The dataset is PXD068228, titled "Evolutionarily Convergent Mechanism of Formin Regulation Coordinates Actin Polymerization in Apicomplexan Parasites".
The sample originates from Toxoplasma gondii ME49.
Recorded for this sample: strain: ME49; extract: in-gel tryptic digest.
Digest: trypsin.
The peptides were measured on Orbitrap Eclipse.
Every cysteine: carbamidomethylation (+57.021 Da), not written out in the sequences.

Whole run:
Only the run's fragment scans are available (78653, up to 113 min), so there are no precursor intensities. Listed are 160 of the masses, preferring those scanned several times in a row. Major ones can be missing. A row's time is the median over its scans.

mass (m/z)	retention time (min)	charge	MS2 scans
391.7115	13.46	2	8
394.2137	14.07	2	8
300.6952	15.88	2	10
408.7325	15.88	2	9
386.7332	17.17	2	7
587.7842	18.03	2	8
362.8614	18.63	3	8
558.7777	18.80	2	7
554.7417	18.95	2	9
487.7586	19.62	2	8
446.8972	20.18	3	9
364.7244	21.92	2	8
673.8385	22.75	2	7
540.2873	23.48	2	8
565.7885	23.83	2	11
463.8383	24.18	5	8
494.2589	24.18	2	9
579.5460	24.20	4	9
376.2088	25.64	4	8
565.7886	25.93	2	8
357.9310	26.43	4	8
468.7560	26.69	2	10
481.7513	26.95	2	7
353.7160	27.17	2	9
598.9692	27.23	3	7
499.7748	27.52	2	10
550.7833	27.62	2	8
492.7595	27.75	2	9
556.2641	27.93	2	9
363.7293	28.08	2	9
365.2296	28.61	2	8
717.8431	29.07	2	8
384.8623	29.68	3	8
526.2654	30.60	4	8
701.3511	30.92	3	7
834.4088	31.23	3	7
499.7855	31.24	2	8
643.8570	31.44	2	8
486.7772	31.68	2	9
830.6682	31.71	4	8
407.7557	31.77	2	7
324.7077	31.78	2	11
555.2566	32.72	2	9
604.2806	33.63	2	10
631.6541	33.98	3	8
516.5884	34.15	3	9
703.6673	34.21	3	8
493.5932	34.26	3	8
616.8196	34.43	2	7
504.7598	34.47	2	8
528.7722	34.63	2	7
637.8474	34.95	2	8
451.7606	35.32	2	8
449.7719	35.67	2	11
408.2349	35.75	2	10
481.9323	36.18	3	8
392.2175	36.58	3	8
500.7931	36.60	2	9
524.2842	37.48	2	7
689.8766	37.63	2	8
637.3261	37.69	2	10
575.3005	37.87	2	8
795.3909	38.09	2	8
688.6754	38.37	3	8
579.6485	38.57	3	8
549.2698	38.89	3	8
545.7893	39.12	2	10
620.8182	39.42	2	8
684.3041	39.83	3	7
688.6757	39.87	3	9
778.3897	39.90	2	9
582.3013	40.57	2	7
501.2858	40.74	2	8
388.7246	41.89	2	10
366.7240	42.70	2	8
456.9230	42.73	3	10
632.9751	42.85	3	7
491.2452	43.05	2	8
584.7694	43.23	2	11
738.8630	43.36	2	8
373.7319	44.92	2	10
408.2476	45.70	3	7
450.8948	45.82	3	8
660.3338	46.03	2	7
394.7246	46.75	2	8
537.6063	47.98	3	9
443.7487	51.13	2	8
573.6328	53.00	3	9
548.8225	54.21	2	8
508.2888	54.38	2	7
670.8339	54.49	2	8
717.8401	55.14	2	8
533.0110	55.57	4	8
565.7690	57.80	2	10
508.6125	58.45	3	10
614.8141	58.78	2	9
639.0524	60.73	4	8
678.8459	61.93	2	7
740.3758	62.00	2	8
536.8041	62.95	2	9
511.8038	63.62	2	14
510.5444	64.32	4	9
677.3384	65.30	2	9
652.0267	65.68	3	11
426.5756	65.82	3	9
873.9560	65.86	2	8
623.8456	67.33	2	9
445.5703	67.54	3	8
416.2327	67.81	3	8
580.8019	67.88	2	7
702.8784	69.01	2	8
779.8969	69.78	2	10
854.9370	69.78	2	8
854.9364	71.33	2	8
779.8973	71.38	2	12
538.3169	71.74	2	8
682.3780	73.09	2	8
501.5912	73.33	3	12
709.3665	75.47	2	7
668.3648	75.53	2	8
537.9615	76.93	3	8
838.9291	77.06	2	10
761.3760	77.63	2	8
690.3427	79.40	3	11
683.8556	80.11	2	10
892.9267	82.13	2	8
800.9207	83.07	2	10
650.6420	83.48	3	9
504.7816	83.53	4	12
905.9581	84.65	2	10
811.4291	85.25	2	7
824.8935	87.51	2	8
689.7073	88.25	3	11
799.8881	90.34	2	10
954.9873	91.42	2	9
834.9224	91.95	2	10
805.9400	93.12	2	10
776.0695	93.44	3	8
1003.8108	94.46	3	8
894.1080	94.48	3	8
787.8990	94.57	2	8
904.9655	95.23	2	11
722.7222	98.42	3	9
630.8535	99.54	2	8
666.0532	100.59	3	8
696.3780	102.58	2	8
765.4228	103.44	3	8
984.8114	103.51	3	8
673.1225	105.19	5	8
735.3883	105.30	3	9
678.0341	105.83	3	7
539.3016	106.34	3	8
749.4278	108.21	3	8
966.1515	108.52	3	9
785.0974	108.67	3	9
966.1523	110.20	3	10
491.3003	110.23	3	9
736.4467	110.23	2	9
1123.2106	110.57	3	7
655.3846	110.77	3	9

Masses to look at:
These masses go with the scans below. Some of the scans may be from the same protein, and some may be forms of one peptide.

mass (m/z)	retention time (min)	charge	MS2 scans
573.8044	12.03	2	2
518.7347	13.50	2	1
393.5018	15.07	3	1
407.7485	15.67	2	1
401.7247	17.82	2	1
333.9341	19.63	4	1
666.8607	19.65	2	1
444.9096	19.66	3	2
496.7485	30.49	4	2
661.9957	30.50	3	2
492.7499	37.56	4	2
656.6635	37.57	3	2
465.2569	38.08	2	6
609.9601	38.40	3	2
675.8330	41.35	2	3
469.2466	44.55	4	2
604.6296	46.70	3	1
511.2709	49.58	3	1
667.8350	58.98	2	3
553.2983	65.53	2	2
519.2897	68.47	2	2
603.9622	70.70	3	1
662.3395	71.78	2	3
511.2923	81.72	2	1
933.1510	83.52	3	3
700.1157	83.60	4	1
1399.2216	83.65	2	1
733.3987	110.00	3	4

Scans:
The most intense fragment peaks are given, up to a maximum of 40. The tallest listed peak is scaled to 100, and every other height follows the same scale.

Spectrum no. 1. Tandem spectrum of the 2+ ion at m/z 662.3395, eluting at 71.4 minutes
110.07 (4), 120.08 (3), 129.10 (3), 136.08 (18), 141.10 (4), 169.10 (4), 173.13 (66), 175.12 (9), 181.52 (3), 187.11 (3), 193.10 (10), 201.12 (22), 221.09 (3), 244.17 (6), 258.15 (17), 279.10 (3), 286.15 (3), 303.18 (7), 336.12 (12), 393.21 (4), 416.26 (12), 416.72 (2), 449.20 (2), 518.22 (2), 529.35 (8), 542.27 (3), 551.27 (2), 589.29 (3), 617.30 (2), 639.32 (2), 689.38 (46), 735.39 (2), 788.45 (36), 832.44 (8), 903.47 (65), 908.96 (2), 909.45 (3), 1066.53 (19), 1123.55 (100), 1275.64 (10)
ID: SLGYDVCILQR (prob. 99%)
Protein: Kinesin heavy chain, putative (TGME49_273560, A0A125YU28)
Fragment ions: y9+ = 1123.55 | a2+ = 173.13 | y7+ = 903.47 | y5+ = 689.38 | y6+ = 788.45 | b2+ = 201.12 | y8+ = 1066.53 | imm. Y = 136.08 | b3+ = 258.15 | y3+ = 416.26 | int GYD = 336.12 | int GY-CO = 193.10 | y1+ = 175.12 | y4+ = 529.35 | y2+ = 303.18 | int GY = 221.09 | int YD = 279.10 | y2-NH3+ = 286.15 | b5-H2O+ = 518.22 | int LGYD = 449.20 | b6-H2O+ = 617.30
Likely interfering peptide: APSAVFHPSTSAPAICFPK, 3+, precursor 662.34. Ions: b2+ = 169.10 | y2+ = 244.17 | y4+ = 551.27 | y6+ = 735.39 | y7+ = 832.44 | y12+ = 1275.64

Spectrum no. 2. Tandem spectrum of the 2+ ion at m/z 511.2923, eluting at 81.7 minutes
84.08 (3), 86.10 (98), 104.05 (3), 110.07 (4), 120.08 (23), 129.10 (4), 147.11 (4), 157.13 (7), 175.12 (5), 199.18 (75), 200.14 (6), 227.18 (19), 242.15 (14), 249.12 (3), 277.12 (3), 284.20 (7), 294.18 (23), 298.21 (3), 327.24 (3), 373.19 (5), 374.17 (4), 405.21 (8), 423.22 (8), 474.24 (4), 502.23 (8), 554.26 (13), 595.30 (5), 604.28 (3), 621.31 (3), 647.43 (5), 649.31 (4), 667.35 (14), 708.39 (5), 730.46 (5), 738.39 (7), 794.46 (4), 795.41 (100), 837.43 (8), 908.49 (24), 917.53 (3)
ID: LLGALMEFK (prob. 99%)
Protein: Kinesin heavy chain, putative (TGME49_273560, A0A125YU28)
Fragment ions: y7+ = 795.41 | imm. L/I = 86.10 | a2+ = 199.18 | y8+ = 908.49 | y2+ = 294.18 | imm. F = 120.08 | b2+ = 227.18 | int LGA = 242.15 | y5+ = 667.35 | y4+ = 554.26 | y3+ = 423.22 | y3-H2O+ = 405.21 | y6+ = 738.39 | b3+ = 284.20 | int GALM = 373.19 | y1-H2O+ = 129.10 | int LME = 374.17 | y1+ = 147.11 | imm. M = 104.05 | imm. K-NH3 = 84.08 | int EF-CO = 249.12 | int EF = 277.12

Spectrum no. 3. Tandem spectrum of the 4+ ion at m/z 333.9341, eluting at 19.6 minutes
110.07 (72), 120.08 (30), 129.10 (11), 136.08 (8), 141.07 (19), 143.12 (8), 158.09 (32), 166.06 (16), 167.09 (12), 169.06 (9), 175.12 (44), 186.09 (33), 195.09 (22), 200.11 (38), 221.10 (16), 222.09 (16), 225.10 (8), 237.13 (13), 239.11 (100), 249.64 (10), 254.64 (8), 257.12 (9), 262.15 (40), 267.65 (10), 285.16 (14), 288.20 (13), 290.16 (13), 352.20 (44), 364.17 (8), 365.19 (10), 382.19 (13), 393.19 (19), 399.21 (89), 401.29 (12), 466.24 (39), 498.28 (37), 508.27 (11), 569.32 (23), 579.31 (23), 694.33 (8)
ID: THINLANAVHSR (prob. 99%)
Protein: Kinesin heavy chain, putative (TGME49_273560, A0A125YU28)
Fragment ions: b2+ = 239.11 | y3+ = 399.21 | imm. H = 110.07 | y1+ = 175.12 | b3+ = 352.20 | y2+ = 262.15 | b4+ = 466.24 | y3++ = 200.11 | y4+ = 498.28 | int AN = 186.09 | y1-NH3+ = 158.09 | y5+ = 569.32 | b2-H2O+ = 221.10 | y5++ = 285.16 | int VH = 237.13 | y3-NH3+ = 382.19 | y4++ = 249.64 | int HIN = 365.19 | int ANA = 257.12 | int HS = 225.10

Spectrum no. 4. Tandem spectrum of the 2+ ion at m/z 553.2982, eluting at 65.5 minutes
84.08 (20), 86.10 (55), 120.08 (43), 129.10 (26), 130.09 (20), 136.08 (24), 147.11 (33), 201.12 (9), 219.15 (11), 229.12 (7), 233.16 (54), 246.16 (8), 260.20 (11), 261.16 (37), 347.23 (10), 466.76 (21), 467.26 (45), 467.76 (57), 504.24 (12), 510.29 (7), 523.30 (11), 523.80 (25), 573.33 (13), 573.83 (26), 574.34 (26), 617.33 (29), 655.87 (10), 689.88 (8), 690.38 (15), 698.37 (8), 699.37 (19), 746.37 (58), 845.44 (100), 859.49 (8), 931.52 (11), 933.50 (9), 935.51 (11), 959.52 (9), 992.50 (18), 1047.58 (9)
ID: LFVELEEAR (prob. 99%)
Protein: Kinesin heavy chain, putative (TGME49_273560, A0A125YU28)
Fragment ions: y7+ = 845.44 | y6+ = 746.37 | imm. L/I = 86.10 | a2+ = 233.16 | imm. F = 120.08 | b2+ = 261.16 | y5+ = 617.33 | y8+ = 992.50 | y4+ = 504.24 | int VE-CO = 201.12 | y2+ = 246.16 | int VE = 229.12

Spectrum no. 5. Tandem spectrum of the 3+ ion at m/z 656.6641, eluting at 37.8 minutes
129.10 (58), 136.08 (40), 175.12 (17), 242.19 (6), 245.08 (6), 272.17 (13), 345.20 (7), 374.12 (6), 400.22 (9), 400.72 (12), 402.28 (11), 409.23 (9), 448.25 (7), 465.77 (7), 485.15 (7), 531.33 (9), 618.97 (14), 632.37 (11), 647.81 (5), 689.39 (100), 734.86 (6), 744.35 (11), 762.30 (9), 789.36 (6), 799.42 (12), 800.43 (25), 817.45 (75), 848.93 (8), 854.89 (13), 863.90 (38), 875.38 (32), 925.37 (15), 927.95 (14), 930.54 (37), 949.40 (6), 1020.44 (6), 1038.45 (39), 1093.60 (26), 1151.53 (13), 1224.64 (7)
ID: IKEEDEMYLQGTEVKR (prob. 99%)
Protein: Kinesin heavy chain, putative (TGME49_273560, A0A125YU28)
Fragment ions: y6+ = 689.39 | y7+ = 817.45 | imm. Y = 136.08 | b8+ = 1038.45 | y14++ = 863.90 | y8+ = 930.54 | b7+ = 875.38 | y9+ = 1093.60 | y7-NH3+ = 800.43 | y1+ = 175.12 | y15++ = 927.95 | y15+++ = 618.97 | b9+ = 1151.53 | y14-H2O++ = 854.89 | y7-NH3++ = 400.72 | y3+ = 402.28 | b6+ = 744.35 | y5+ = 632.37 | y4+ = 531.33 | y7-H2O++ = 400.22 | y7++ = 409.23 | y8++ = 465.77 | y10+ = 1224.64 | y6++ = 345.20 | int EED = 374.12 | b2+ = 242.19 | int ED = 245.08 | y12++ = 734.86 | b8-H2O+ = 1020.44

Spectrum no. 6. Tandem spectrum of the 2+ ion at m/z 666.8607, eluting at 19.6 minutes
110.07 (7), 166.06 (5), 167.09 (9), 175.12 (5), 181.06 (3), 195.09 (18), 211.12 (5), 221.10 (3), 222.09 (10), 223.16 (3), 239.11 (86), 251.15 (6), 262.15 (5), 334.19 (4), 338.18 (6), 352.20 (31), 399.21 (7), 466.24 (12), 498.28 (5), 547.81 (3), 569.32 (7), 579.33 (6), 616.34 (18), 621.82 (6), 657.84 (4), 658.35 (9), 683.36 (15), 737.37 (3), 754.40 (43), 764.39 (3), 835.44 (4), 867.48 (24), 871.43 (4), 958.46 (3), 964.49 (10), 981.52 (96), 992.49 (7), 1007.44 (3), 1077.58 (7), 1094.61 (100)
The same neutral mass as scan 3, in a different charge state and at about the same time. Recurring here: that scan's b2+, b3+, b4+, y1+, y2+, y3+, y4+ and y5+.
ID: THINLANAVHSR (prob. 99%)
Protein: Kinesin heavy chain, putative (TGME49_273560, A0A125YU28)
Fragment ions: y10+ = 1094.61 | y9+ = 981.52 | b2+ = 239.11 | y7+ = 754.40 | b3+ = 352.20 | y8+ = 867.48 | y11++ = 616.34 | y6+ = 683.36 | b4+ = 466.24 | y9-NH3+ = 964.49 | parent-NH3++ = 658.35 | y3+ = 399.21 | y10-NH3+ = 1077.58 | y5+ = 569.32 | imm. H = 110.07 | b5+ = 579.33 | int HI = 251.15 | a2+ = 211.12 | y2+ = 262.15 | y4+ = 498.28 | y1+ = 175.12 | b3-H2O+ = 334.19 | b8+ = 835.44 | y10++ = 547.81 | b2-H2O+ = 221.10 | y7-NH3+ = 737.37 | int HI-CO = 223.16

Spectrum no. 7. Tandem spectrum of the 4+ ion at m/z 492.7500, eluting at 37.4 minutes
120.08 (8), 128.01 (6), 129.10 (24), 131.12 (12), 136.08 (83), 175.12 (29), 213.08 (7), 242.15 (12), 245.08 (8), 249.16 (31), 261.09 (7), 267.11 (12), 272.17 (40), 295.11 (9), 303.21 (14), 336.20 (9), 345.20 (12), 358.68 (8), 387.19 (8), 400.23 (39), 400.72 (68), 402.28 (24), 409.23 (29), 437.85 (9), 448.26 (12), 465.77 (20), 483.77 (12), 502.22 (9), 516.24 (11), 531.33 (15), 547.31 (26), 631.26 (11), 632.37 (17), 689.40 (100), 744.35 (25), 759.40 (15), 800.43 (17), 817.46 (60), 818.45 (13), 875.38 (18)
The same neutral mass as scan 5, at another charge and at about the same time. Recurring here: scan 5's y3+, y4+, y5+, y6+, y6++, y7+, y7++ and y8++.
ID: IKEEDEMYLQGTEVKR (prob. 99%)
Protein: Kinesin heavy chain, putative (TGME49_273560, A0A125YU28)
Fragment ions: y6+ = 689.40 | imm. Y = 136.08 | y7-NH3++ = 400.72 | y7+ = 817.46 | y7-H2O++ = 400.23 | y1+ = 175.12 | y7++ = 409.23 | y9++ = 547.31 | b6+ = 744.35 | y3+ = 402.28 | y8++ = 465.77 | b7+ = 875.38 | y5+ = 632.37 | y7-NH3+ = 800.43 | y4+ = 531.33 | y2+ = 303.21 | int MY-CO = 267.11 | y6++ = 345.20 | int LQ = 242.15 | int MY = 295.11 | y6-H2O++ = 336.20 | int KEE = 387.19 | int ED = 245.08 | int EM = 261.09

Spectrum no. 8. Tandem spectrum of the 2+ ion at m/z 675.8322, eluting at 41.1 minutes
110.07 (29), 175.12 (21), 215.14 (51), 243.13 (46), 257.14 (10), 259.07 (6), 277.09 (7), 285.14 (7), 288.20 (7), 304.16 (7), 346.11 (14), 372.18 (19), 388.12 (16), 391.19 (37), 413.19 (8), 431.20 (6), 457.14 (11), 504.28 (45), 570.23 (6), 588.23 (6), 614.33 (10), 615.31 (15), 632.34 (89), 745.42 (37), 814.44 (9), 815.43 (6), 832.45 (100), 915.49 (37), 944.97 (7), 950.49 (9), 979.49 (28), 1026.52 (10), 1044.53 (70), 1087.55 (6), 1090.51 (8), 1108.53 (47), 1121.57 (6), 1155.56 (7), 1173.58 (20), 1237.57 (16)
ID: IEEM(+15.99)SIQLSER (prob. 99%)
Protein: Kinesin heavy chain, putative (TGME49_273560, A0A125YU28)
Fragment ions: y7+ = 832.45 | y5+ = 632.34 | y9-CH4SO+ = 1044.53 | a2+ = 215.14 | y9+ = 1108.53 | b2+ = 243.13 | y4+ = 504.28 | y8-CH4SO+ = 915.49 | y6+ = 745.42 | y3+ = 391.19 | y8+ = 979.49 | y1+ = 175.12 | y10-CH4SO+ = 1173.58 | b3+ = 372.18 | y10+ = 1237.57 | y5-NH3+ = 615.31 | y5-H2O+ = 614.33 | y7-H2O+ = 814.44 | y9-H2O+ = 1090.51 | y2+ = 304.16 | int EM(+15.99) = 277.09 | int EM(+15.99)-H2O = 259.07 | b5-H2O+ = 588.23 | y7-NH3+ = 815.43

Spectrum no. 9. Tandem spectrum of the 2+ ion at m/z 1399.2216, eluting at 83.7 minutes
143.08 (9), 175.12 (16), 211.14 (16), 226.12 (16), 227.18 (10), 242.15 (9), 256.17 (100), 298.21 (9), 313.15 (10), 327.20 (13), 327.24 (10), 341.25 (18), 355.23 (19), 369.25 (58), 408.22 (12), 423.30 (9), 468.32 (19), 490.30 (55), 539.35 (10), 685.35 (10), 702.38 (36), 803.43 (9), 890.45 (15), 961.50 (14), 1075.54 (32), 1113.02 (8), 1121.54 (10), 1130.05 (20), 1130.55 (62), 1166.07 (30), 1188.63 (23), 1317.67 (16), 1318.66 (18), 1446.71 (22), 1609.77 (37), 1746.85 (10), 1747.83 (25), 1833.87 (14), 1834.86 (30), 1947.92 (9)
ID: AALLVAPQSLSHYEEINASTPDTTLR (prob. 99%)
Protein: Kinesin heavy chain, putative (TGME49_273560, A0A125YU28)
Fragment ions: b3+ = 256.17 | b4+ = 369.25 | y4+ = 490.30 | y14+ = 1609.77 | y6+ = 702.38 | y10+ = 1075.54 | y11+ = 1188.63 | y13+ = 1446.71 | y20++ = 1130.05 | b5+ = 468.32 | a4+ = 341.25 | y12+ 13C = 1318.66 | y12+ = 1317.67 | int PQ = 226.12 | y1+ = 175.12 | y8+ = 890.45 | y9+ = 961.50 | y16+ = 1833.87 | y15+ = 1746.85 | b6+ = 539.35 | y6-NH3+ = 685.35 | int PQS = 313.15 | y20-NH3++ = 1121.54 | int LL = 227.18 | b2+ = 143.08 | y7+ = 803.43 | int ALL = 298.21

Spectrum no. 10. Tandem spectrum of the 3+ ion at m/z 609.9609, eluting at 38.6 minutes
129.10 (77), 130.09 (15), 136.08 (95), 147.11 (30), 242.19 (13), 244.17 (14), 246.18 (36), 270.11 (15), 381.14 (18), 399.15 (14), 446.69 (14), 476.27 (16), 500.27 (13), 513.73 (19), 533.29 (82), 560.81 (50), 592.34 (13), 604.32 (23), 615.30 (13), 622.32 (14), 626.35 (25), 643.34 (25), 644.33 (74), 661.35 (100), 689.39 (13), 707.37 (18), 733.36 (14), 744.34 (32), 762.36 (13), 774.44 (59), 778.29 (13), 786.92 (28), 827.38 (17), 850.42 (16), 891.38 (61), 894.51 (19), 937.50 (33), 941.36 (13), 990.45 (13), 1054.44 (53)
ID: IKEEDEM(+15.99)YLQGTEVK (prob. 99%)
Protein: Kinesin heavy chain, putative (TGME49_273560, A0A125YU28)
Fragment ions: y6+ = 661.35 | imm. Y = 136.08 | y5+ = 533.29 | y1-H2O+ = 129.10 | y6-NH3+ = 644.33 | b7+ = 891.38 | y7+ = 774.44 | b8+ = 1054.44 | y2+ = 246.18 | y8+ = 937.50 | b6+ = 744.34 | y1+ = 147.11 | y6-H2O+ = 643.34 | b7-CH4SO+ = 827.38 | y4+ = 476.27 | y1-NH3+ = 130.09 | b4+ = 500.27 | b2+ = 242.19 | b5+ = 615.30 | b8-CH4SO+ = 990.45

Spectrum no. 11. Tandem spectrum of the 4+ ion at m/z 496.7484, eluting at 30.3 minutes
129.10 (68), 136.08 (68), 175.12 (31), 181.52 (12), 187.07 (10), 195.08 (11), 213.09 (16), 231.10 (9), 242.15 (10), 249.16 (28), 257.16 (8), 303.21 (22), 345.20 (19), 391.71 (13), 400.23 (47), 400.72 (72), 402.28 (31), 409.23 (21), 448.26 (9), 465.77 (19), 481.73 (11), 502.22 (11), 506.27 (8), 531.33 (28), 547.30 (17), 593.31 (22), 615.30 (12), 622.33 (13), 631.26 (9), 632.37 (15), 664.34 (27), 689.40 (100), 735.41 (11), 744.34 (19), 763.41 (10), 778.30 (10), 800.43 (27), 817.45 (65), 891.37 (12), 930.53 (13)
Compared with scan 7, the neutral mass is about 15.99 Da heavier. Shared peaks include that scan's y4+, y5+, y6+, y6++, y7+, y7++, y8++ and y9++. Shifted by that mass: that scan's b7+ to 891.37.
ID: IKEEDEM(+15.99)YLQGTEVKR (prob. 98%)
Protein: Kinesin heavy chain, putative (TGME49_273560, A0A125YU28)
Fragment ions: y6+ = 689.40 | y7-NH3++ = 400.72 | imm. Y = 136.08 | y7+ = 817.45 | y7-H2O++ = 400.23 | y3+ = 402.28 | y1+ = 175.12 | y4+ = 531.33 | y7-NH3+ = 800.43 | y2+ = 303.21 | y7++ = 409.23 | y8++ = 465.77 | b6+ = 744.34 | y6++ = 345.20 | y9++ = 547.30 | int TE-H2O = 213.09 | y5+ = 632.37 | y8+ = 930.53 | b7+ = 891.37 | b5+ = 615.30 | int KEED = 502.22 | int LQ = 242.15 | int TE = 231.10 | y4-H2O++ = 257.16

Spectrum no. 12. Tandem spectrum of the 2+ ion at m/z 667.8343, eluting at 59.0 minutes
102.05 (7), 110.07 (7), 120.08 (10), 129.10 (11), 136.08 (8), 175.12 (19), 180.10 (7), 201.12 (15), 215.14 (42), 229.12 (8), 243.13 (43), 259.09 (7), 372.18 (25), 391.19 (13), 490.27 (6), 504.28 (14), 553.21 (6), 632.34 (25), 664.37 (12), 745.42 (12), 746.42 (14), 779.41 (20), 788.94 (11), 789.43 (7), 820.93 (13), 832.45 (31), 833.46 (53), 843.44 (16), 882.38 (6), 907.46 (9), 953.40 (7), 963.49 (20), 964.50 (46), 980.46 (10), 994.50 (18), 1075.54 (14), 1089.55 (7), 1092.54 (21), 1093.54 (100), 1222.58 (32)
Compared with scan 8, this peptide measures about 16.00 Da lighter. Shared peaks include scan 8's b2+, b3+, y1+, y3+, y4+, y5+, y6+ and y7+. Moved by the same mass: that scan's y8+ to 963.49, y9+ to 1092.54.
ID: IEEMSIQLSER (prob. 99%)
Protein: Kinesin heavy chain, putative (TGME49_273560, A0A125YU28)
Fragment ions: b2+ = 243.13 | a2+ = 215.14 | y7+ = 832.45 | y5+ = 632.34 | b3+ = 372.18 | y9+ = 1092.54 | y8+ = 963.49 | y1+ = 175.12 | y4+ = 504.28 | y3+ = 391.19 | y6+ = 745.42 | imm. E = 102.05

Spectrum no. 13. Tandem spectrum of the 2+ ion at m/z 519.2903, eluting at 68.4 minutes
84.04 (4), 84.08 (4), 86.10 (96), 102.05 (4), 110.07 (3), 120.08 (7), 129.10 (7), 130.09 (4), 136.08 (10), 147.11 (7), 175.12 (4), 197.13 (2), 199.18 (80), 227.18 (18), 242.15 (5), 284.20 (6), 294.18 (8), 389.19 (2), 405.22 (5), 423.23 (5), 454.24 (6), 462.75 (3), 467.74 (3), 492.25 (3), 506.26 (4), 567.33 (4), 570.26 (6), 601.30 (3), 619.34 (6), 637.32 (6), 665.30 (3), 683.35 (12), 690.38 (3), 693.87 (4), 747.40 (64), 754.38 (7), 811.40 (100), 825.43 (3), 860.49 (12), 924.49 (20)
Relative to scan 2, the neutral mass is about 16.00 Da heavier. The peaks in common include scan 2's b2+, b3+, y1+, y2+ and y3+. Shifted by that mass: that scan's y4+ to 570.26, y5+ to 683.35, y6+ to 754.38, y7+ to 811.40, y8+ to 924.49.
ID: LLGALM(+15.99)EFK (prob. 99%)
Protein: Kinesin heavy chain, putative (TGME49_273560, A0A125YU28)
Fragment ions: y7+ = 811.40 | imm. L/I = 86.10 | a2+ = 199.18 | y7-CH4SO+ = 747.40 | y8+ = 924.49 | b2+ = 227.18 | y5+ = 683.35 | y8-CH4SO+ = 860.49 | y2+ = 294.18 | y1+ = 147.11 | imm. F = 120.08 | y1-H2O+ = 129.10 | y6+ = 754.38 | y5-CH4SO+ = 619.34 | y4+ = 570.26 | b3+ = 284.20 | y3-H2O+ = 405.22 | y3+ = 423.23 | int LGA = 242.15 | imm. K-NH3 = 84.08 | imm. E-H2O = 84.04 | imm. E = 102.05 | y4-CH4SO+ = 506.26 | y1-NH3+ = 130.09 | y8++ = 462.75 | int GALM(+15.99) = 389.19

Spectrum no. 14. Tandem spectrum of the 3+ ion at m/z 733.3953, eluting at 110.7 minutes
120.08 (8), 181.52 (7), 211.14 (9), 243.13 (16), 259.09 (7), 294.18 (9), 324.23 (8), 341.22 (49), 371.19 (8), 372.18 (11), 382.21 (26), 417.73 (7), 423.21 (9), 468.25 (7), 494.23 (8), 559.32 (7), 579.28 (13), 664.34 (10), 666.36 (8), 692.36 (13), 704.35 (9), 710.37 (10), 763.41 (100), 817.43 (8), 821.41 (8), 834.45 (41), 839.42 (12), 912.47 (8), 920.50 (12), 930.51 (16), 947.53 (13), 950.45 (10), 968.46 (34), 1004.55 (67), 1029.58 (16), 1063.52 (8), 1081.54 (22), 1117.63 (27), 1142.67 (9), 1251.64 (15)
ID: EPLEQIEEILGLAPSTHPPK (prob. 98%)
Protein: Kinesin heavy chain, putative (TGME49_273560, A0A125YU28)
Fragment ions: y7+ = 763.41 | y10+ = 1004.55 | y3+ = 341.22 | y8+ = 834.45 | b8+ = 968.46 | y11+ = 1117.63 | y7++ = 382.21 | b9+ = 1081.54 | y9-NH3+ = 930.51 | int LE = 243.13 | b11+ = 1251.64 | b6-H2O+ = 692.36 | b5-H2O+ = 579.28 | y9+ = 947.53 | b7+ = 839.42 | int IEE = 372.18 | b8-H2O+ = 950.45 | b6+ = 710.37 | int PL = 211.14 | b9-H2O+ = 1063.52 | y6+ = 666.36 | int LEQ = 371.19 | int PLEQ = 468.25 | y11++ = 559.32 | y8++ = 417.73 | int EE = 259.09

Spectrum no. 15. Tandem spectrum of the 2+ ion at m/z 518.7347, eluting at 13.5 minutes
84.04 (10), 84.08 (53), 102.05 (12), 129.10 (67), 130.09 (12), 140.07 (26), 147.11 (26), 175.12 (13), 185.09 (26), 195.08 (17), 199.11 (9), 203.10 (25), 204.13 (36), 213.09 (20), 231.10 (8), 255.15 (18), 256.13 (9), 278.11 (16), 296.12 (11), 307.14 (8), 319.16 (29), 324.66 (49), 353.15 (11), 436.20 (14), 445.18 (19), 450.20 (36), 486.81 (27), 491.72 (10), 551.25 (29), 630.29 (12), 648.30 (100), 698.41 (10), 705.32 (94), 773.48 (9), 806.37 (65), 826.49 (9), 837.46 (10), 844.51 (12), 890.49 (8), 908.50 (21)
ID: ETTGPTMDGK (prob. 99%)
Protein: Kinesin heavy chain, putative (TGME49_273560, A0A125YU28)
Fragment ions: y6+ = 648.30 | y7+ = 705.32 | y1-H2O+ = 129.10 | y8+ = 806.37 | imm. K-NH3 = 84.08 | y6++ = 324.66 | y2+ = 204.13 | y4+ = 450.20 | y3+ = 319.16 | y5+ = 551.25 | y1+ = 147.11 | a2+ = 203.10 | b2-H2O+ = 213.09 | int PTMD = 445.18 | y6-H2O+ = 630.29 | y1-NH3+ = 130.09 | a1+ = 102.05 | imm. E-H2O = 84.04 | int TGP = 256.13 | int PT = 199.11 | b2+ = 231.10

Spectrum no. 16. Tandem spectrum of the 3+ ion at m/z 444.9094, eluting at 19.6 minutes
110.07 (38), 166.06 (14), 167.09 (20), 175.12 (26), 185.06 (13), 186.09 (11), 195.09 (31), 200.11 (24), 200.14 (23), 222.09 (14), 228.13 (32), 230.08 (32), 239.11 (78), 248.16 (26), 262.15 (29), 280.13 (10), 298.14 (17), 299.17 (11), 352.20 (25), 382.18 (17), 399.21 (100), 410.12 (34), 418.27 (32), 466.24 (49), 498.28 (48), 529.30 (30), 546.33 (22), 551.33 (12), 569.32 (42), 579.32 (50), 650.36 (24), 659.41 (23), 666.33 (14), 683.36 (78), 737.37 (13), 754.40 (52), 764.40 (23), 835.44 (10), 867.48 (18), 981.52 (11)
Same neutral mass as scan 6, at another charge and at about the same time. The peaks in common include scan 6's y2+, y3+, y4+, y5+, y6+, y7+, y8+ and y9+.
ID: THINLANAVHSR (prob. 99%)
Protein: Kinesin heavy chain, putative (TGME49_273560, A0A125YU28)
Fragment ions: y3+ = 399.21 | b2+ = 239.11 | y6+ = 683.36 | y7+ = 754.40 | b5+ = 579.32 | b4+ = 466.24 | y4+ = 498.28 | y5+ = 569.32 | imm. H = 110.07 | int IN = 228.13 | y2+ = 262.15 | y1+ = 175.12 | b3+ = 352.20 | y3++ = 200.11 | b6+ = 650.36 | int IN-CO = 200.14 | b7+ = 764.40 | y8+ = 867.48 | y3-NH3+ = 382.18 | y6-NH3+ = 666.33 | y7-NH3+ = 737.37 | a5+ = 551.33 | int NLA = 299.17 | y9+ = 981.52 | int AN = 186.09 | b8+ = 835.44

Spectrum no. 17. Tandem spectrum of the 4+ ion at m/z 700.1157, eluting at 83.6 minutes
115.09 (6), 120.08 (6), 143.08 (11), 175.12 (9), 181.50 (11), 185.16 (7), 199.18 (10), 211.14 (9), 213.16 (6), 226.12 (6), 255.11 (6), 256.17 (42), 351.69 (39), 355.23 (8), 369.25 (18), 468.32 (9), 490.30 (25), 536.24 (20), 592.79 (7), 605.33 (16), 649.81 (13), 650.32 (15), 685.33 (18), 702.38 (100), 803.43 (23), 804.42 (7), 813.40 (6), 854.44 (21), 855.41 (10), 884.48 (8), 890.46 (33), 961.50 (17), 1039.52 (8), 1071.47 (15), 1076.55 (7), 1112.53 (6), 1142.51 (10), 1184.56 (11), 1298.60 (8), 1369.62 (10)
Same neutral mass as scan 9, at another charge and at about the same time. Shared peaks include scan 9's b4+, b5+, y1+, y4+, y6+, y7+, y8+ and y9+.
ID: AALLVAPQSLSHYEEINASTPDTTLR (prob. 90%)
Protein: Kinesin heavy chain, putative (TGME49_273560, A0A125YU28)
Fragment ions: y6+ = 702.38 | b3+ = 256.17 | y6++ = 351.69 | y8+ = 890.46 | y4+ = 490.30 | y7+ = 803.43 | b4+ = 369.25 | y9+ = 961.50 | y5+ = 605.33 | b2+ = 143.08 | y1+ = 175.12 | b5+ = 468.32 | int LV-CO = 185.16 | int PQ = 226.12 | int LV = 213.16 | a2+ = 115.09

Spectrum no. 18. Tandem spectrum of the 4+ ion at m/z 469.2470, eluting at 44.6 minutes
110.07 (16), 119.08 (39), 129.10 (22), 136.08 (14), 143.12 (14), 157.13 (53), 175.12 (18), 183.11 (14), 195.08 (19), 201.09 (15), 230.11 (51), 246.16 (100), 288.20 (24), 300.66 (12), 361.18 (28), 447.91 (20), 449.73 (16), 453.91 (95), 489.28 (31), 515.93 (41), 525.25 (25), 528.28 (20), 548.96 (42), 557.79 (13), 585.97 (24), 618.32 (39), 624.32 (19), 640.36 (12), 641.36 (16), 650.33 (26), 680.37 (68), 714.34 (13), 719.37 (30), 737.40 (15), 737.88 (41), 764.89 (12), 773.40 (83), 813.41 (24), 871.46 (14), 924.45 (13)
ID: TQVADLREELTEKDAR (prob. 99%)
Protein: Kinesin heavy chain, putative (TGME49_273560, A0A125YU28)
Fragment ions: y2+ = 246.16 | y11+++ = 453.91 | y13++ = 773.40 | y11++ = 680.37 | b2+ = 230.11 | y14+++ = 548.96 | y13+++ = 515.93 | y12++ = 737.88 | y5+ = 618.32 | y4+ = 489.28 | y6+ = 719.37 | y3+ = 361.18 | int LREE = 528.28 | y1+ = 175.12 | y5-H2O++ = 300.66

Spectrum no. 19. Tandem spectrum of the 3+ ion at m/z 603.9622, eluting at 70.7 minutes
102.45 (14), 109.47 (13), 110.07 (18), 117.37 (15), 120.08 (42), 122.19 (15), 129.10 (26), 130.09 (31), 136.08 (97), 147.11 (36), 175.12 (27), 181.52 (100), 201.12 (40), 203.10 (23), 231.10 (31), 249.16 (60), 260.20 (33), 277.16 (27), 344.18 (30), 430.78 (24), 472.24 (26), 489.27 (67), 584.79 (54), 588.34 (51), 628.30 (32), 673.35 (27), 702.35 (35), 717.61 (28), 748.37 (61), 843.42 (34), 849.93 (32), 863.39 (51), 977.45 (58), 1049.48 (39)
ID: LYTELAAANDCVNDLK (prob. 99%)
Protein: Kinesin heavy chain, putative (TGME49_273560, A0A125YU28)
Fragment ions: imm. Y = 136.08 | y4+ = 489.27 | y6+ = 748.37 | a2+ = 249.16 | y8+ = 977.45 | y7+ = 863.39 | y5+ = 588.34 | y1+ = 147.11 | y2+ = 260.20 | y1-NH3+ = 130.09 | int TE = 231.10 | int TEL = 344.18 | b2+ = 277.16 | b6-H2O+ = 673.35 | y4-NH3+ = 472.24 | y1-H2O+ = 129.10 | int TE-CO = 203.10

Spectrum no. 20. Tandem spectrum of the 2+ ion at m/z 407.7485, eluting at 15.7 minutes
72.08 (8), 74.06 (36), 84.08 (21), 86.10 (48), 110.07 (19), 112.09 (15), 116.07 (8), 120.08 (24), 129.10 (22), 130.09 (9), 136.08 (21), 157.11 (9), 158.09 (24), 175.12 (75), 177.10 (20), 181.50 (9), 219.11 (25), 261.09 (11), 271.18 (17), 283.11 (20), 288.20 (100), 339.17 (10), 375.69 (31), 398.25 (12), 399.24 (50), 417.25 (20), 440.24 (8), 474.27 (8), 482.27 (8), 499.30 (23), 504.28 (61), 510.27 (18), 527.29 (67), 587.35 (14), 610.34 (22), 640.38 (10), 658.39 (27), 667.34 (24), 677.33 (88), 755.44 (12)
ID: RALGELR (prob. 95%)
Protein: Kinesin heavy chain, putative (TGME49_273560, A0A125YU28)
Fragment ions: y2+ = 288.20 | y1+ = 175.12 | b5+ = 527.29 | parent-NH3++ = 399.24 | imm. L/I = 86.10 | y6+ = 658.39 | y1-NH3+ = 158.09 | a5+ = 499.30 | y3+ = 417.25 | b5-NH3+ = 510.27 | y2-NH3+ = 271.18 | imm. R-NH3 = 112.09 | y5+ = 587.35 | b4+ = 398.25 | b6+ = 640.38 | y1-H2O+ = 157.11 | y4+ = 474.27

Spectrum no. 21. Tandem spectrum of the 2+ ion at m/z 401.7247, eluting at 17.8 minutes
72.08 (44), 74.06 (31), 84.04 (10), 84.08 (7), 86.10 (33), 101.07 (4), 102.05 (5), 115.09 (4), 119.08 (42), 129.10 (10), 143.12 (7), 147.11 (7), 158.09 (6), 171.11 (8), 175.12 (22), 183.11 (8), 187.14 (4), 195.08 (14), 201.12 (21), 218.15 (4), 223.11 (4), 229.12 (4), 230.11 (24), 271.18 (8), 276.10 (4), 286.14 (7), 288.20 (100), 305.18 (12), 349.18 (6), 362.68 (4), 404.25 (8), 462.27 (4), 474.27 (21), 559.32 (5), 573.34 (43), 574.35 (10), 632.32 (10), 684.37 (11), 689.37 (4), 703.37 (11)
ID: TQVADLR (prob. 95%)
Protein: Kinesin heavy chain, putative (TGME49_273560, A0A125YU28)
Fragment ions: y2+ = 288.20 | imm. V = 72.08 | y5+ = 573.34 | imm. L/I = 86.10 | a1+ = 74.06 | b2+ = 230.11 | y1+ = 175.12 | y4+ = 474.27 | y6-NH3+ = 684.37 | imm. Q-NH3 = 84.04 | y2-NH3+ = 271.18 | int VA = 171.11 | int VA-CO = 143.12 | y1-NH3+ = 158.09 | imm. Q = 101.07
Likely interfering peptide: VEGIVSAK, 2+, precursor 401.74. Ions: y1+ = 147.11 | y2+ = 218.15 | b2+ = 229.12 | b3+ = 286.14 | y3+ = 305.18 | y4+ = 404.25 | y6+ = 574.35

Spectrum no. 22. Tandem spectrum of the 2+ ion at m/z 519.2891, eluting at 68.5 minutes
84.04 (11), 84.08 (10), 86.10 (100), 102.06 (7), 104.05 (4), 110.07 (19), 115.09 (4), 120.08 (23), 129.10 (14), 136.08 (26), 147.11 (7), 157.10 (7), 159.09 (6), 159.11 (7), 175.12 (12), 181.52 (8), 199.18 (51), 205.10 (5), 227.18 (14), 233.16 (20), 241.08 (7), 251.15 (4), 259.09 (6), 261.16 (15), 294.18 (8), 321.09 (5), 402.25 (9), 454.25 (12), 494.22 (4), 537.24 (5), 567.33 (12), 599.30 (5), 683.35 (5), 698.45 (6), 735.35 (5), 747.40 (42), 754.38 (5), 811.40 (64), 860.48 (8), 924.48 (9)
The same precursor as scan 13 and at about the same time. Shared peaks include that scan's b2+, y1+, y2+, y5+, y6+, y7+ and y8+.
ID: LLGALM(+15.99)EFK (prob. 99%)
Protein: Kinesin heavy chain, putative (TGME49_273560, A0A125YU28)
Fragment ions: imm. L/I = 86.10 | y7+ = 811.40 | a2+ = 199.18 | y7-CH4SO+ = 747.40 | imm. F = 120.08 | y1-H2O+ = 129.10 | b2+ = 227.18 | imm. E-H2O = 84.04 | imm. K-NH3 = 84.08 | y8+ = 924.48 | y2+ = 294.18 | imm. E = 102.06 | y1+ = 147.11 | y5+ = 683.35 | int LM(+15.99)EF = 537.24 | y6+ = 754.38 | imm. M = 104.05

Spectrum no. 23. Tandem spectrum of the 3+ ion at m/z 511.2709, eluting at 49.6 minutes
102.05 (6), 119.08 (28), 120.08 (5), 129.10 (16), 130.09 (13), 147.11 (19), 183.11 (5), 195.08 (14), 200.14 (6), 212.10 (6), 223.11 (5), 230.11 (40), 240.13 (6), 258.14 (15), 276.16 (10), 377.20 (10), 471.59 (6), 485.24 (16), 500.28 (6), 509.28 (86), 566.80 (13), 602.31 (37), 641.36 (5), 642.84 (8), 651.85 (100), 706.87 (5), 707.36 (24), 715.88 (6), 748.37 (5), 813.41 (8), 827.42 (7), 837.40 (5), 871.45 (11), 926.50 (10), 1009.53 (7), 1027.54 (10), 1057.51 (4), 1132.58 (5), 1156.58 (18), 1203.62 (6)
Against scan 18, this peptide measures about 342.17 Da lighter. Shared peaks include that scan's b2+. Shifted by that mass, divided by the ion's charge: that scan's y4+ to 147.11 (y1+ here), y5+ to 276.16 (y2+ here), y6+ to 377.20 (y3+ here), y11++ to 509.28 (y8++ here), y12++ to 566.80 (y9++ here).
ID: TQVADLREELTEK (prob. 99%)
Protein: Kinesin heavy chain, putative (TGME49_273560, A0A125YU28)
Fragment ions: y11++ = 651.85 | y8++ = 509.28 | b2+ = 230.11 | y10++ = 602.31 | y12-NH3++ = 707.36 | y1+ = 147.11 | y1-H2O+ = 129.10 | y2-H2O+ = 258.14 | y9++ = 566.80 | y1-NH3+ = 130.09 | y2+ = 276.16 | y3+ = 377.20 | y11-H2O++ = 642.84 | y12++ = 715.88 | y8-H2O++ = 500.28 | y10+ = 1203.62 | imm. E = 102.05 | b2-H2O+ = 212.10 | y12-H2O++ = 706.87 | y9+ = 1132.58 | y6+ = 748.37

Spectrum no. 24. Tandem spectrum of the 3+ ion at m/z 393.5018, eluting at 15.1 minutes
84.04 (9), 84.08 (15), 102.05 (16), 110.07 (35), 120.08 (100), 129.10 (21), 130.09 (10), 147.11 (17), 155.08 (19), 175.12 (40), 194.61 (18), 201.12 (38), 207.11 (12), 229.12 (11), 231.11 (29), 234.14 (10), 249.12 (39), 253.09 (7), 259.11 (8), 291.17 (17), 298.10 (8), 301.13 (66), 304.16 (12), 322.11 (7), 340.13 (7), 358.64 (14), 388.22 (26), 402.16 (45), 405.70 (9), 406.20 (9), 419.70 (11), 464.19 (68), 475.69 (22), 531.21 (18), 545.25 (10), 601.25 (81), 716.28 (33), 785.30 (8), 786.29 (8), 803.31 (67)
ID: VEFSDHCER (prob. 99%)
Protein: Kinesin heavy chain, putative (TGME49_273560, A0A125YU28)
Fragment ions: imm. F = 120.08 | y4+ = 601.25 | y3+ = 464.19 | y6+ = 803.31 | y4++ = 301.13 | y6++ = 402.16 | y1+ = 175.12 | a2+ = 201.12 | imm. H = 110.07 | y5+ = 716.28 | y7++ = 475.69 | y8-H2O++ = 531.21 | imm. E = 102.05 | y5++ = 358.64 | y2+ = 304.16 | b2+ = 229.12 | imm. E-H2O = 84.04 | y6-NH3+ = 786.29 | int HC = 298.10 | y6-H2O+ = 785.30 | int SDH-H2O = 322.11 | int SDH = 340.13 | int DH = 253.09

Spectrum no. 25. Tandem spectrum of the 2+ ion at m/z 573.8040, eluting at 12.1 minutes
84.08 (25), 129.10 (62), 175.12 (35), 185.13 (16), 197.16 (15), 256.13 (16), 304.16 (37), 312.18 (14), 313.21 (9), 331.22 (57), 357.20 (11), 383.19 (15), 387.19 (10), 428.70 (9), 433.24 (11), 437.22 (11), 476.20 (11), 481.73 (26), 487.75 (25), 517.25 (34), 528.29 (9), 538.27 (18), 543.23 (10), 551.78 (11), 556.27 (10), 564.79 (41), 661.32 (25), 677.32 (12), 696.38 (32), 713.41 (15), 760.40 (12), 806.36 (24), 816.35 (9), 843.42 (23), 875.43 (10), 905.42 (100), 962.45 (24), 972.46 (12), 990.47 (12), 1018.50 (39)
ID: KIVEEDTNAK (prob. 99%)
Protein: Kinesin heavy chain, putative (TGME49_273560, A0A125YU28)
Fragment ions: y8+ = 905.42 | y1-H2O+ = 129.10 | y9+ = 1018.50 | imm. K-NH3 = 84.08 | y7+ = 806.36 | y6+ = 677.32 | y4+ = 433.24

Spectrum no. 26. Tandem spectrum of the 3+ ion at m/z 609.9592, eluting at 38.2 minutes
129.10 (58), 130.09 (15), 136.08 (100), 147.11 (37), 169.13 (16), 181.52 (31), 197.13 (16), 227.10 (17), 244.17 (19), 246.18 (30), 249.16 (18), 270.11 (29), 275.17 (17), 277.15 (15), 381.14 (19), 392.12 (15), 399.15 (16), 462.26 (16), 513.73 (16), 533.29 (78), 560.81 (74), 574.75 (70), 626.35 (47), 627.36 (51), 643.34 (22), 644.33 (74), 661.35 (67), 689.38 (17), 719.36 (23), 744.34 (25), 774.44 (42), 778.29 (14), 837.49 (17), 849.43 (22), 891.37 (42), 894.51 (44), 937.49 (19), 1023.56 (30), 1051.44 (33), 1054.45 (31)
The same precursor as scan 10 and at about the same time. The peaks in common include scan 10's b7+, b8+, y1+, y2+, y5+, y6+, y7+ and y8+.
ID: IKEEDEM(+15.99)YLQGTEVK (prob. 99%)
Protein: Kinesin heavy chain, putative (TGME49_273560, A0A125YU28)
Fragment ions: imm. Y = 136.08 | y5+ = 533.29 | y6-NH3+ = 644.33 | y6+ = 661.35 | y1-H2O+ = 129.10 | y7+ = 774.44 | b7+ = 891.37 | y1+ = 147.11 | b8+ = 1054.45 | y2+ = 246.18 | b6+ = 744.34 | y6-H2O+ = 643.34 | y8+ = 937.49 | int YL-CO = 249.16 | int DEM(+15.99) = 392.12 | int YL = 277.15 | y1-NH3+ = 130.09

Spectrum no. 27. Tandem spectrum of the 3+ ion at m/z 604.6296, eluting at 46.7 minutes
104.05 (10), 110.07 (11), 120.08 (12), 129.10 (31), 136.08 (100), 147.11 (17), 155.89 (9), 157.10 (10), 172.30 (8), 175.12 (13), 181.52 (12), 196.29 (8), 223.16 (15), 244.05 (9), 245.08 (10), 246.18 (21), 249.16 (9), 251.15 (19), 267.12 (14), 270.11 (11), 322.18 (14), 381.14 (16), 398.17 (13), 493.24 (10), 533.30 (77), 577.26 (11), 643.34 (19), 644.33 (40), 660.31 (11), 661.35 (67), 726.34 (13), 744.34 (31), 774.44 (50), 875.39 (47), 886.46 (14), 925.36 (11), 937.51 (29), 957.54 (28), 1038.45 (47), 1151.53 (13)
Relative to scan 26, the neutral mass is about 15.99 Da lighter. Recurring here: that scan's b6+, y1+, y2+, y5+, y6+, y7+ and y8+. Shifted by that mass: scan 26's b7+ to 875.39, b8+ to 1038.45.
ID: IKEEDEMYLQGTEVK (prob. 99%)
Protein: Kinesin heavy chain, putative (TGME49_273560, A0A125YU28)
Fragment ions: imm. Y = 136.08 | y5+ = 533.30 | y6+ = 661.35 | y7+ = 774.44 | b8+ = 1038.45 | b7+ = 875.39 | y6-NH3+ = 644.33 | b6+ = 744.34 | y1-H2O+ = 129.10 | y8+ = 937.51 | y2+ = 246.18 | y6-H2O+ = 643.34 | y1+ = 147.11 | y6-H2O++ = 322.18 | b9+ = 1151.53 | b6-H2O+ = 726.34 | imm. M = 104.05 | int ED = 245.08

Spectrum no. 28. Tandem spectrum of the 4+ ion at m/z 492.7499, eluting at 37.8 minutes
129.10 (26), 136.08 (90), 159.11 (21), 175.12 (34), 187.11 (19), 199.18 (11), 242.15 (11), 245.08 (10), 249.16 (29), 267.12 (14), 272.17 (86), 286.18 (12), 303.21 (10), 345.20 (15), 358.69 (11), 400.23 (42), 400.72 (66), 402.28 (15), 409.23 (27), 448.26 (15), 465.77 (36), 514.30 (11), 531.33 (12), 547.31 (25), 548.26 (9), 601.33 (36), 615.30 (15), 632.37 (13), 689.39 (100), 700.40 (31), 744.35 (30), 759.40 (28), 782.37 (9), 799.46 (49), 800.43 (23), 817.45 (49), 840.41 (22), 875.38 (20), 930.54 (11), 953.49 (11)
Same neutral mass as scan 5, in a different charge state and at about the same time. The peaks in common include that scan's y4+, y5+, y6+, y6++, y7+, y7++, y8+ and y8++.
ID: IKEEDEMYLQGTEVKR (prob. 99%)
Protein: Kinesin heavy chain, putative (TGME49_273560, A0A125YU28)
Fragment ions: y6+ = 689.39 | imm. Y = 136.08 | y7-NH3++ = 400.72 | y7+ = 817.45 | y7-H2O++ = 400.23 | y8++ = 465.77 | y1+ = 175.12 | b6+ = 744.35 | y7++ = 409.23 | y9++ = 547.31 | y7-NH3+ = 800.43 | b7+ = 875.38 | y6++ = 345.20 | y3+ = 402.28 | b5+ = 615.30 | y5+ = 632.37 | y4+ = 531.33 | int LQ = 242.15 | y4-NH3+ = 514.30 | y8+ = 930.54 | y2+ = 303.21 | int ED = 245.08

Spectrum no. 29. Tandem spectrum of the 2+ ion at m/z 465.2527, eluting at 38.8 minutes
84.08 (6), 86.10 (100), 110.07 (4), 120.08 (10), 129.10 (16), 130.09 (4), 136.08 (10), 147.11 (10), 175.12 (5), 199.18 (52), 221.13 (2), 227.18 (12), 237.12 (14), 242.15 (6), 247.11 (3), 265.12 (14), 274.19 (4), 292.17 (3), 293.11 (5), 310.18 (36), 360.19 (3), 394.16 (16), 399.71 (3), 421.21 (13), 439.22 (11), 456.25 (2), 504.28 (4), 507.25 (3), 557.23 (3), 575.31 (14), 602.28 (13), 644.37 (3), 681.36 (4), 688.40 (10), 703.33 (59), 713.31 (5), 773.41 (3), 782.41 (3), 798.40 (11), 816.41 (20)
ID: LLTYEYK (prob. 99%)
Protein: Kinesin heavy chain, putative (TGME49_273560, A0A125YU28)
Fragment ions: imm. L/I = 86.10 | y5+ = 703.33 | a2+ = 199.18 | y2+ = 310.18 | y6+ = 816.41 | int TYE = 394.16 | y1-H2O+ = 129.10 | int TY = 265.12 | int TY-CO = 237.12 | y4+ = 602.28 | y3-H2O+ = 421.21 | b2+ = 227.18 | y3+ = 439.22 | y6-H2O+ = 798.40 | imm. Y = 136.08 | y1+ = 147.11 | imm. K-NH3 = 84.08 | int YE = 293.11 | y1-NH3+ = 130.09 | y2-H2O+ = 292.17 | int TY-H2O = 247.11 | y6-H2O++ = 399.71 | int TYEY = 557.23 | int LTYE = 507.25 | parent-H2O++ = 456.25
Likely interfering peptide: GALLATEVR, 2+, precursor 465.27. Ions: y1+ = 175.12 | b3+ = 242.15 | y2+ = 274.19 | y4+ = 504.28 | y5+ = 575.31 | y6+ = 688.40

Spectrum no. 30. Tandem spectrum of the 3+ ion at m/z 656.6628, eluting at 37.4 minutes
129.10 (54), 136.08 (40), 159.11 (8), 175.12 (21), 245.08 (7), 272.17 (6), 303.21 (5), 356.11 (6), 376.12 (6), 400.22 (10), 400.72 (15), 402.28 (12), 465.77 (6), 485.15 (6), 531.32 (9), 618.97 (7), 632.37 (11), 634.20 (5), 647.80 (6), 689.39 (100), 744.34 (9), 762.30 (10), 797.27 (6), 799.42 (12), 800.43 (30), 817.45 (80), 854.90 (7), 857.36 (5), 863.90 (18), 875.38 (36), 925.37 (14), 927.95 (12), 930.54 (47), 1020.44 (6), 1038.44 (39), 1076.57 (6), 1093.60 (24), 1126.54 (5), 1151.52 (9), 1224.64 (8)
Same precursor as scan 5 and at about the same time. Recurring here: that scan's y7+, y8+, y8++, y9+, y10+, y14++, y15++ and y15+++.
ID: IKEEDEMYLQGTEVKR (prob. 99%)
Protein: Kinesin heavy chain, putative (TGME49_273560, A0A125YU28)
Fragment ions: y6+ = 689.39 | y7+ = 817.45 | y8+ = 930.54 | imm. Y = 136.08 | b8+ = 1038.44 | b7+ = 875.38 | y7-NH3+ = 800.43 | y9+ = 1093.60 | y1+ = 175.12 | y14++ = 863.90 | y7-NH3++ = 400.72 | y3+ = 402.28 | y15++ = 927.95 | y5+ = 632.37 | y7-H2O++ = 400.22 | y4+ = 531.32 | b6+ = 744.34 | b9+ = 1151.52 | y10+ = 1224.64 | y15+++ = 618.97 | y14-H2O++ = 854.90 | int ED = 245.08 | b8-H2O+ = 1020.44 | int DEM = 376.12 | y9-NH3+ = 1076.57 | y8++ = 465.77 | b7-H2O+ = 857.36 | y2+ = 303.21

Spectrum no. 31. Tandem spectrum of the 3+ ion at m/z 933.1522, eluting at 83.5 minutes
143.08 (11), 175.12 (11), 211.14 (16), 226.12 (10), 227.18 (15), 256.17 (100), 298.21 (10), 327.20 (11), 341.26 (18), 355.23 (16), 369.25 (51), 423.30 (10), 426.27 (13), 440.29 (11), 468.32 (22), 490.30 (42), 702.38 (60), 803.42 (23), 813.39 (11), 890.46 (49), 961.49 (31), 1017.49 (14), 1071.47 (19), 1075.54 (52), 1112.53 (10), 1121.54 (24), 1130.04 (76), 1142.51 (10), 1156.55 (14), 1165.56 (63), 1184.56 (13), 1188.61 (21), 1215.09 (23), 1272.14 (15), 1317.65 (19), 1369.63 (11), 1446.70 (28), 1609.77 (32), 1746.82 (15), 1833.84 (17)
The same neutral mass as scan 17, in a different charge state and at about the same time. Recurring here: that scan's b4+, b5+, y1+, y4+, y6+, y7+, y8+ and y9+.
ID: AALLVAPQSLSHYEEINASTPDTTLR (prob. 99%)
Protein: Kinesin heavy chain, putative (TGME49_273560, A0A125YU28)
Fragment ions: b3+ = 256.17 | y20++ = 1130.04 | y21++ = 1165.56 | y6+ = 702.38 | y10+ = 1075.54 | b4+ = 369.25 | y8+ = 890.46 | y4+ = 490.30 | y14+ = 1609.77 | y9+ = 961.49 | y13+ = 1446.70 | y20-NH3++ = 1121.54 | y7+ = 803.42 | y22++ = 1215.09 | b5+ = 468.32 | y11+ = 1188.61 | y12+ = 1317.65 | a4+ = 341.26 | y16+ = 1833.84 | int LL = 227.18 | y15+ = 1746.82 | y21-H2O++ = 1156.55 | y18++ = 1017.49 | b2+ = 143.08 | y1+ = 175.12 | int ALL = 298.21 | int PQ = 226.12

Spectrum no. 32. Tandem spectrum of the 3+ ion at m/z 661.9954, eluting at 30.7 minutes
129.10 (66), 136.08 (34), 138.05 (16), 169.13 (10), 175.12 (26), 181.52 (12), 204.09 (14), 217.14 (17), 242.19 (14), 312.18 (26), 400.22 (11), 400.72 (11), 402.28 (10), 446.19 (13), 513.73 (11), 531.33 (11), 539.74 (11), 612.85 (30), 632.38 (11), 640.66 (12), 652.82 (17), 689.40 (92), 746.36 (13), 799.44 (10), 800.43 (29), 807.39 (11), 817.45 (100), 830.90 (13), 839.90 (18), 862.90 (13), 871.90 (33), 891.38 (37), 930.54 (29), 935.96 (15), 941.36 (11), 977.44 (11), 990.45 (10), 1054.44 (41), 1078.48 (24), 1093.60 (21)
Same neutral mass as scan 11, in a different charge state and at about the same time. Recurring here: scan 11's b7+, y1+, y3+, y4+, y5+, y6+, y7+ and y8+.
ID: IKEEDEM(+15.99)YLQGTEVKR (prob. 99%)
Protein: Kinesin heavy chain, putative (TGME49_273560, A0A125YU28)
Fragment ions: y7+ = 817.45 | y6+ = 689.40 | b8+ = 1054.44 | b7+ = 891.38 | imm. Y = 136.08 | y14++ = 871.90 | y8+ = 930.54 | y7-NH3+ = 800.43 | y1+ = 175.12 | y9+ = 1093.60 | y14-CH4SO++ = 839.90 | y15++ = 935.96 | b2+ = 242.19 | b7++ = 446.19 | y14-H2O++ = 862.90 | parent-CH4SO+++ = 640.66 | y13++ = 807.39 | y4+ = 531.33 | y7-H2O++ = 400.22 | y5+ = 632.38 | y7-NH3++ = 400.72 | y3+ = 402.28 | y7-H2O+ = 799.44

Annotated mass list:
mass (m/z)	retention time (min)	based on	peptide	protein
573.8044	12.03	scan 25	KIVEEDTNAK	Kinesin heavy chain, putative (A0A125YU28)
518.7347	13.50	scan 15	ETTGPTMDGK	Kinesin heavy chain, putative (A0A125YU28)
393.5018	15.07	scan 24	VEFSDHCER	Kinesin heavy chain, putative (A0A125YU28)
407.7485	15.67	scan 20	RALGELR	Kinesin heavy chain, putative (A0A125YU28)
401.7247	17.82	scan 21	TQVADLR	Kinesin heavy chain, putative (A0A125YU28)
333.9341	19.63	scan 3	THINLANAVHSR	Kinesin heavy chain, putative (A0A125YU28)
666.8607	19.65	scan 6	THINLANAVHSR	Kinesin heavy chain, putative (A0A125YU28)
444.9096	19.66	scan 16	THINLANAVHSR	Kinesin heavy chain, putative (A0A125YU28)
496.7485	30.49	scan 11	IKEEDEM(+15.99)YLQGTEVKR	Kinesin heavy chain, putative (A0A125YU28)
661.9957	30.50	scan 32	IKEEDEM(+15.99)YLQGTEVKR	Kinesin heavy chain, putative (A0A125YU28)
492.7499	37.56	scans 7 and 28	IKEEDEMYLQGTEVKR	Kinesin heavy chain, putative (A0A125YU28)
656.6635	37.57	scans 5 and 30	IKEEDEMYLQGTEVKR	Kinesin heavy chain, putative (A0A125YU28)
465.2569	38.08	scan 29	LLTYEYK	Kinesin heavy chain, putative (A0A125YU28)
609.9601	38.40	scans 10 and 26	IKEEDEM(+15.99)YLQGTEVK	Kinesin heavy chain, putative (A0A125YU28)
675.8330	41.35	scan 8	IEEM(+15.99)SIQLSER	Kinesin heavy chain, putative (A0A125YU28)
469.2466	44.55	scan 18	TQVADLREELTEKDAR	Kinesin heavy chain, putative (A0A125YU28)
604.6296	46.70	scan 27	IKEEDEMYLQGTEVK	Kinesin heavy chain, putative (A0A125YU28)
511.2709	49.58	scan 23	TQVADLREELTEK	Kinesin heavy chain, putative (A0A125YU28)
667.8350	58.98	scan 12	IEEMSIQLSER	Kinesin heavy chain, putative (A0A125YU28)
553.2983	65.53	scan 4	LFVELEEAR	Kinesin heavy chain, putative (A0A125YU28)
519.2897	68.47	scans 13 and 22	LLGALM(+15.99)EFK	Kinesin heavy chain, putative (A0A125YU28)
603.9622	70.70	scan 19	LYTELAAANDCVNDLK	Kinesin heavy chain, putative (A0A125YU28)
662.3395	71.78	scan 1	SLGYDVCILQR	Kinesin heavy chain, putative (A0A125YU28)
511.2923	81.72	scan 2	LLGALMEFK	Kinesin heavy chain, putative (A0A125YU28)
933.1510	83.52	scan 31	AALLVAPQSLSHYEEINASTPDTTLR	Kinesin heavy chain, putative (A0A125YU28)
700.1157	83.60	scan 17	AALLVAPQSLSHYEEINASTPDTTLR	Kinesin heavy chain, putative (A0A125YU28)
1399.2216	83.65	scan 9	AALLVAPQSLSHYEEINASTPDTTLR	Kinesin heavy chain, putative (A0A125YU28)
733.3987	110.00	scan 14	EPLEQIEEILGLAPSTHPPK	Kinesin heavy chain, putative (A0A125YU28)

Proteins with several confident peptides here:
- Scans 1, 2, 3, 4, 5, 6, 7, 8, 9, 10, 11, 12, 13, 14, 15, 16, 17, 18, 19, 20, 21, 22, 23, 24, 25, 26, 27, 28, 29, 30, 31 and 32: 18 peptides of Kinesin heavy chain, putative (TGME49_273560, A0A125YU28). These scans cover residues 1099-1144, 1174-1180, 1202-1219, 1229-1238, 1246-1256, 1262-1268, 1289-1325, 1330-1338, 1351-1378 and 1385-1400 of its 1641 residues.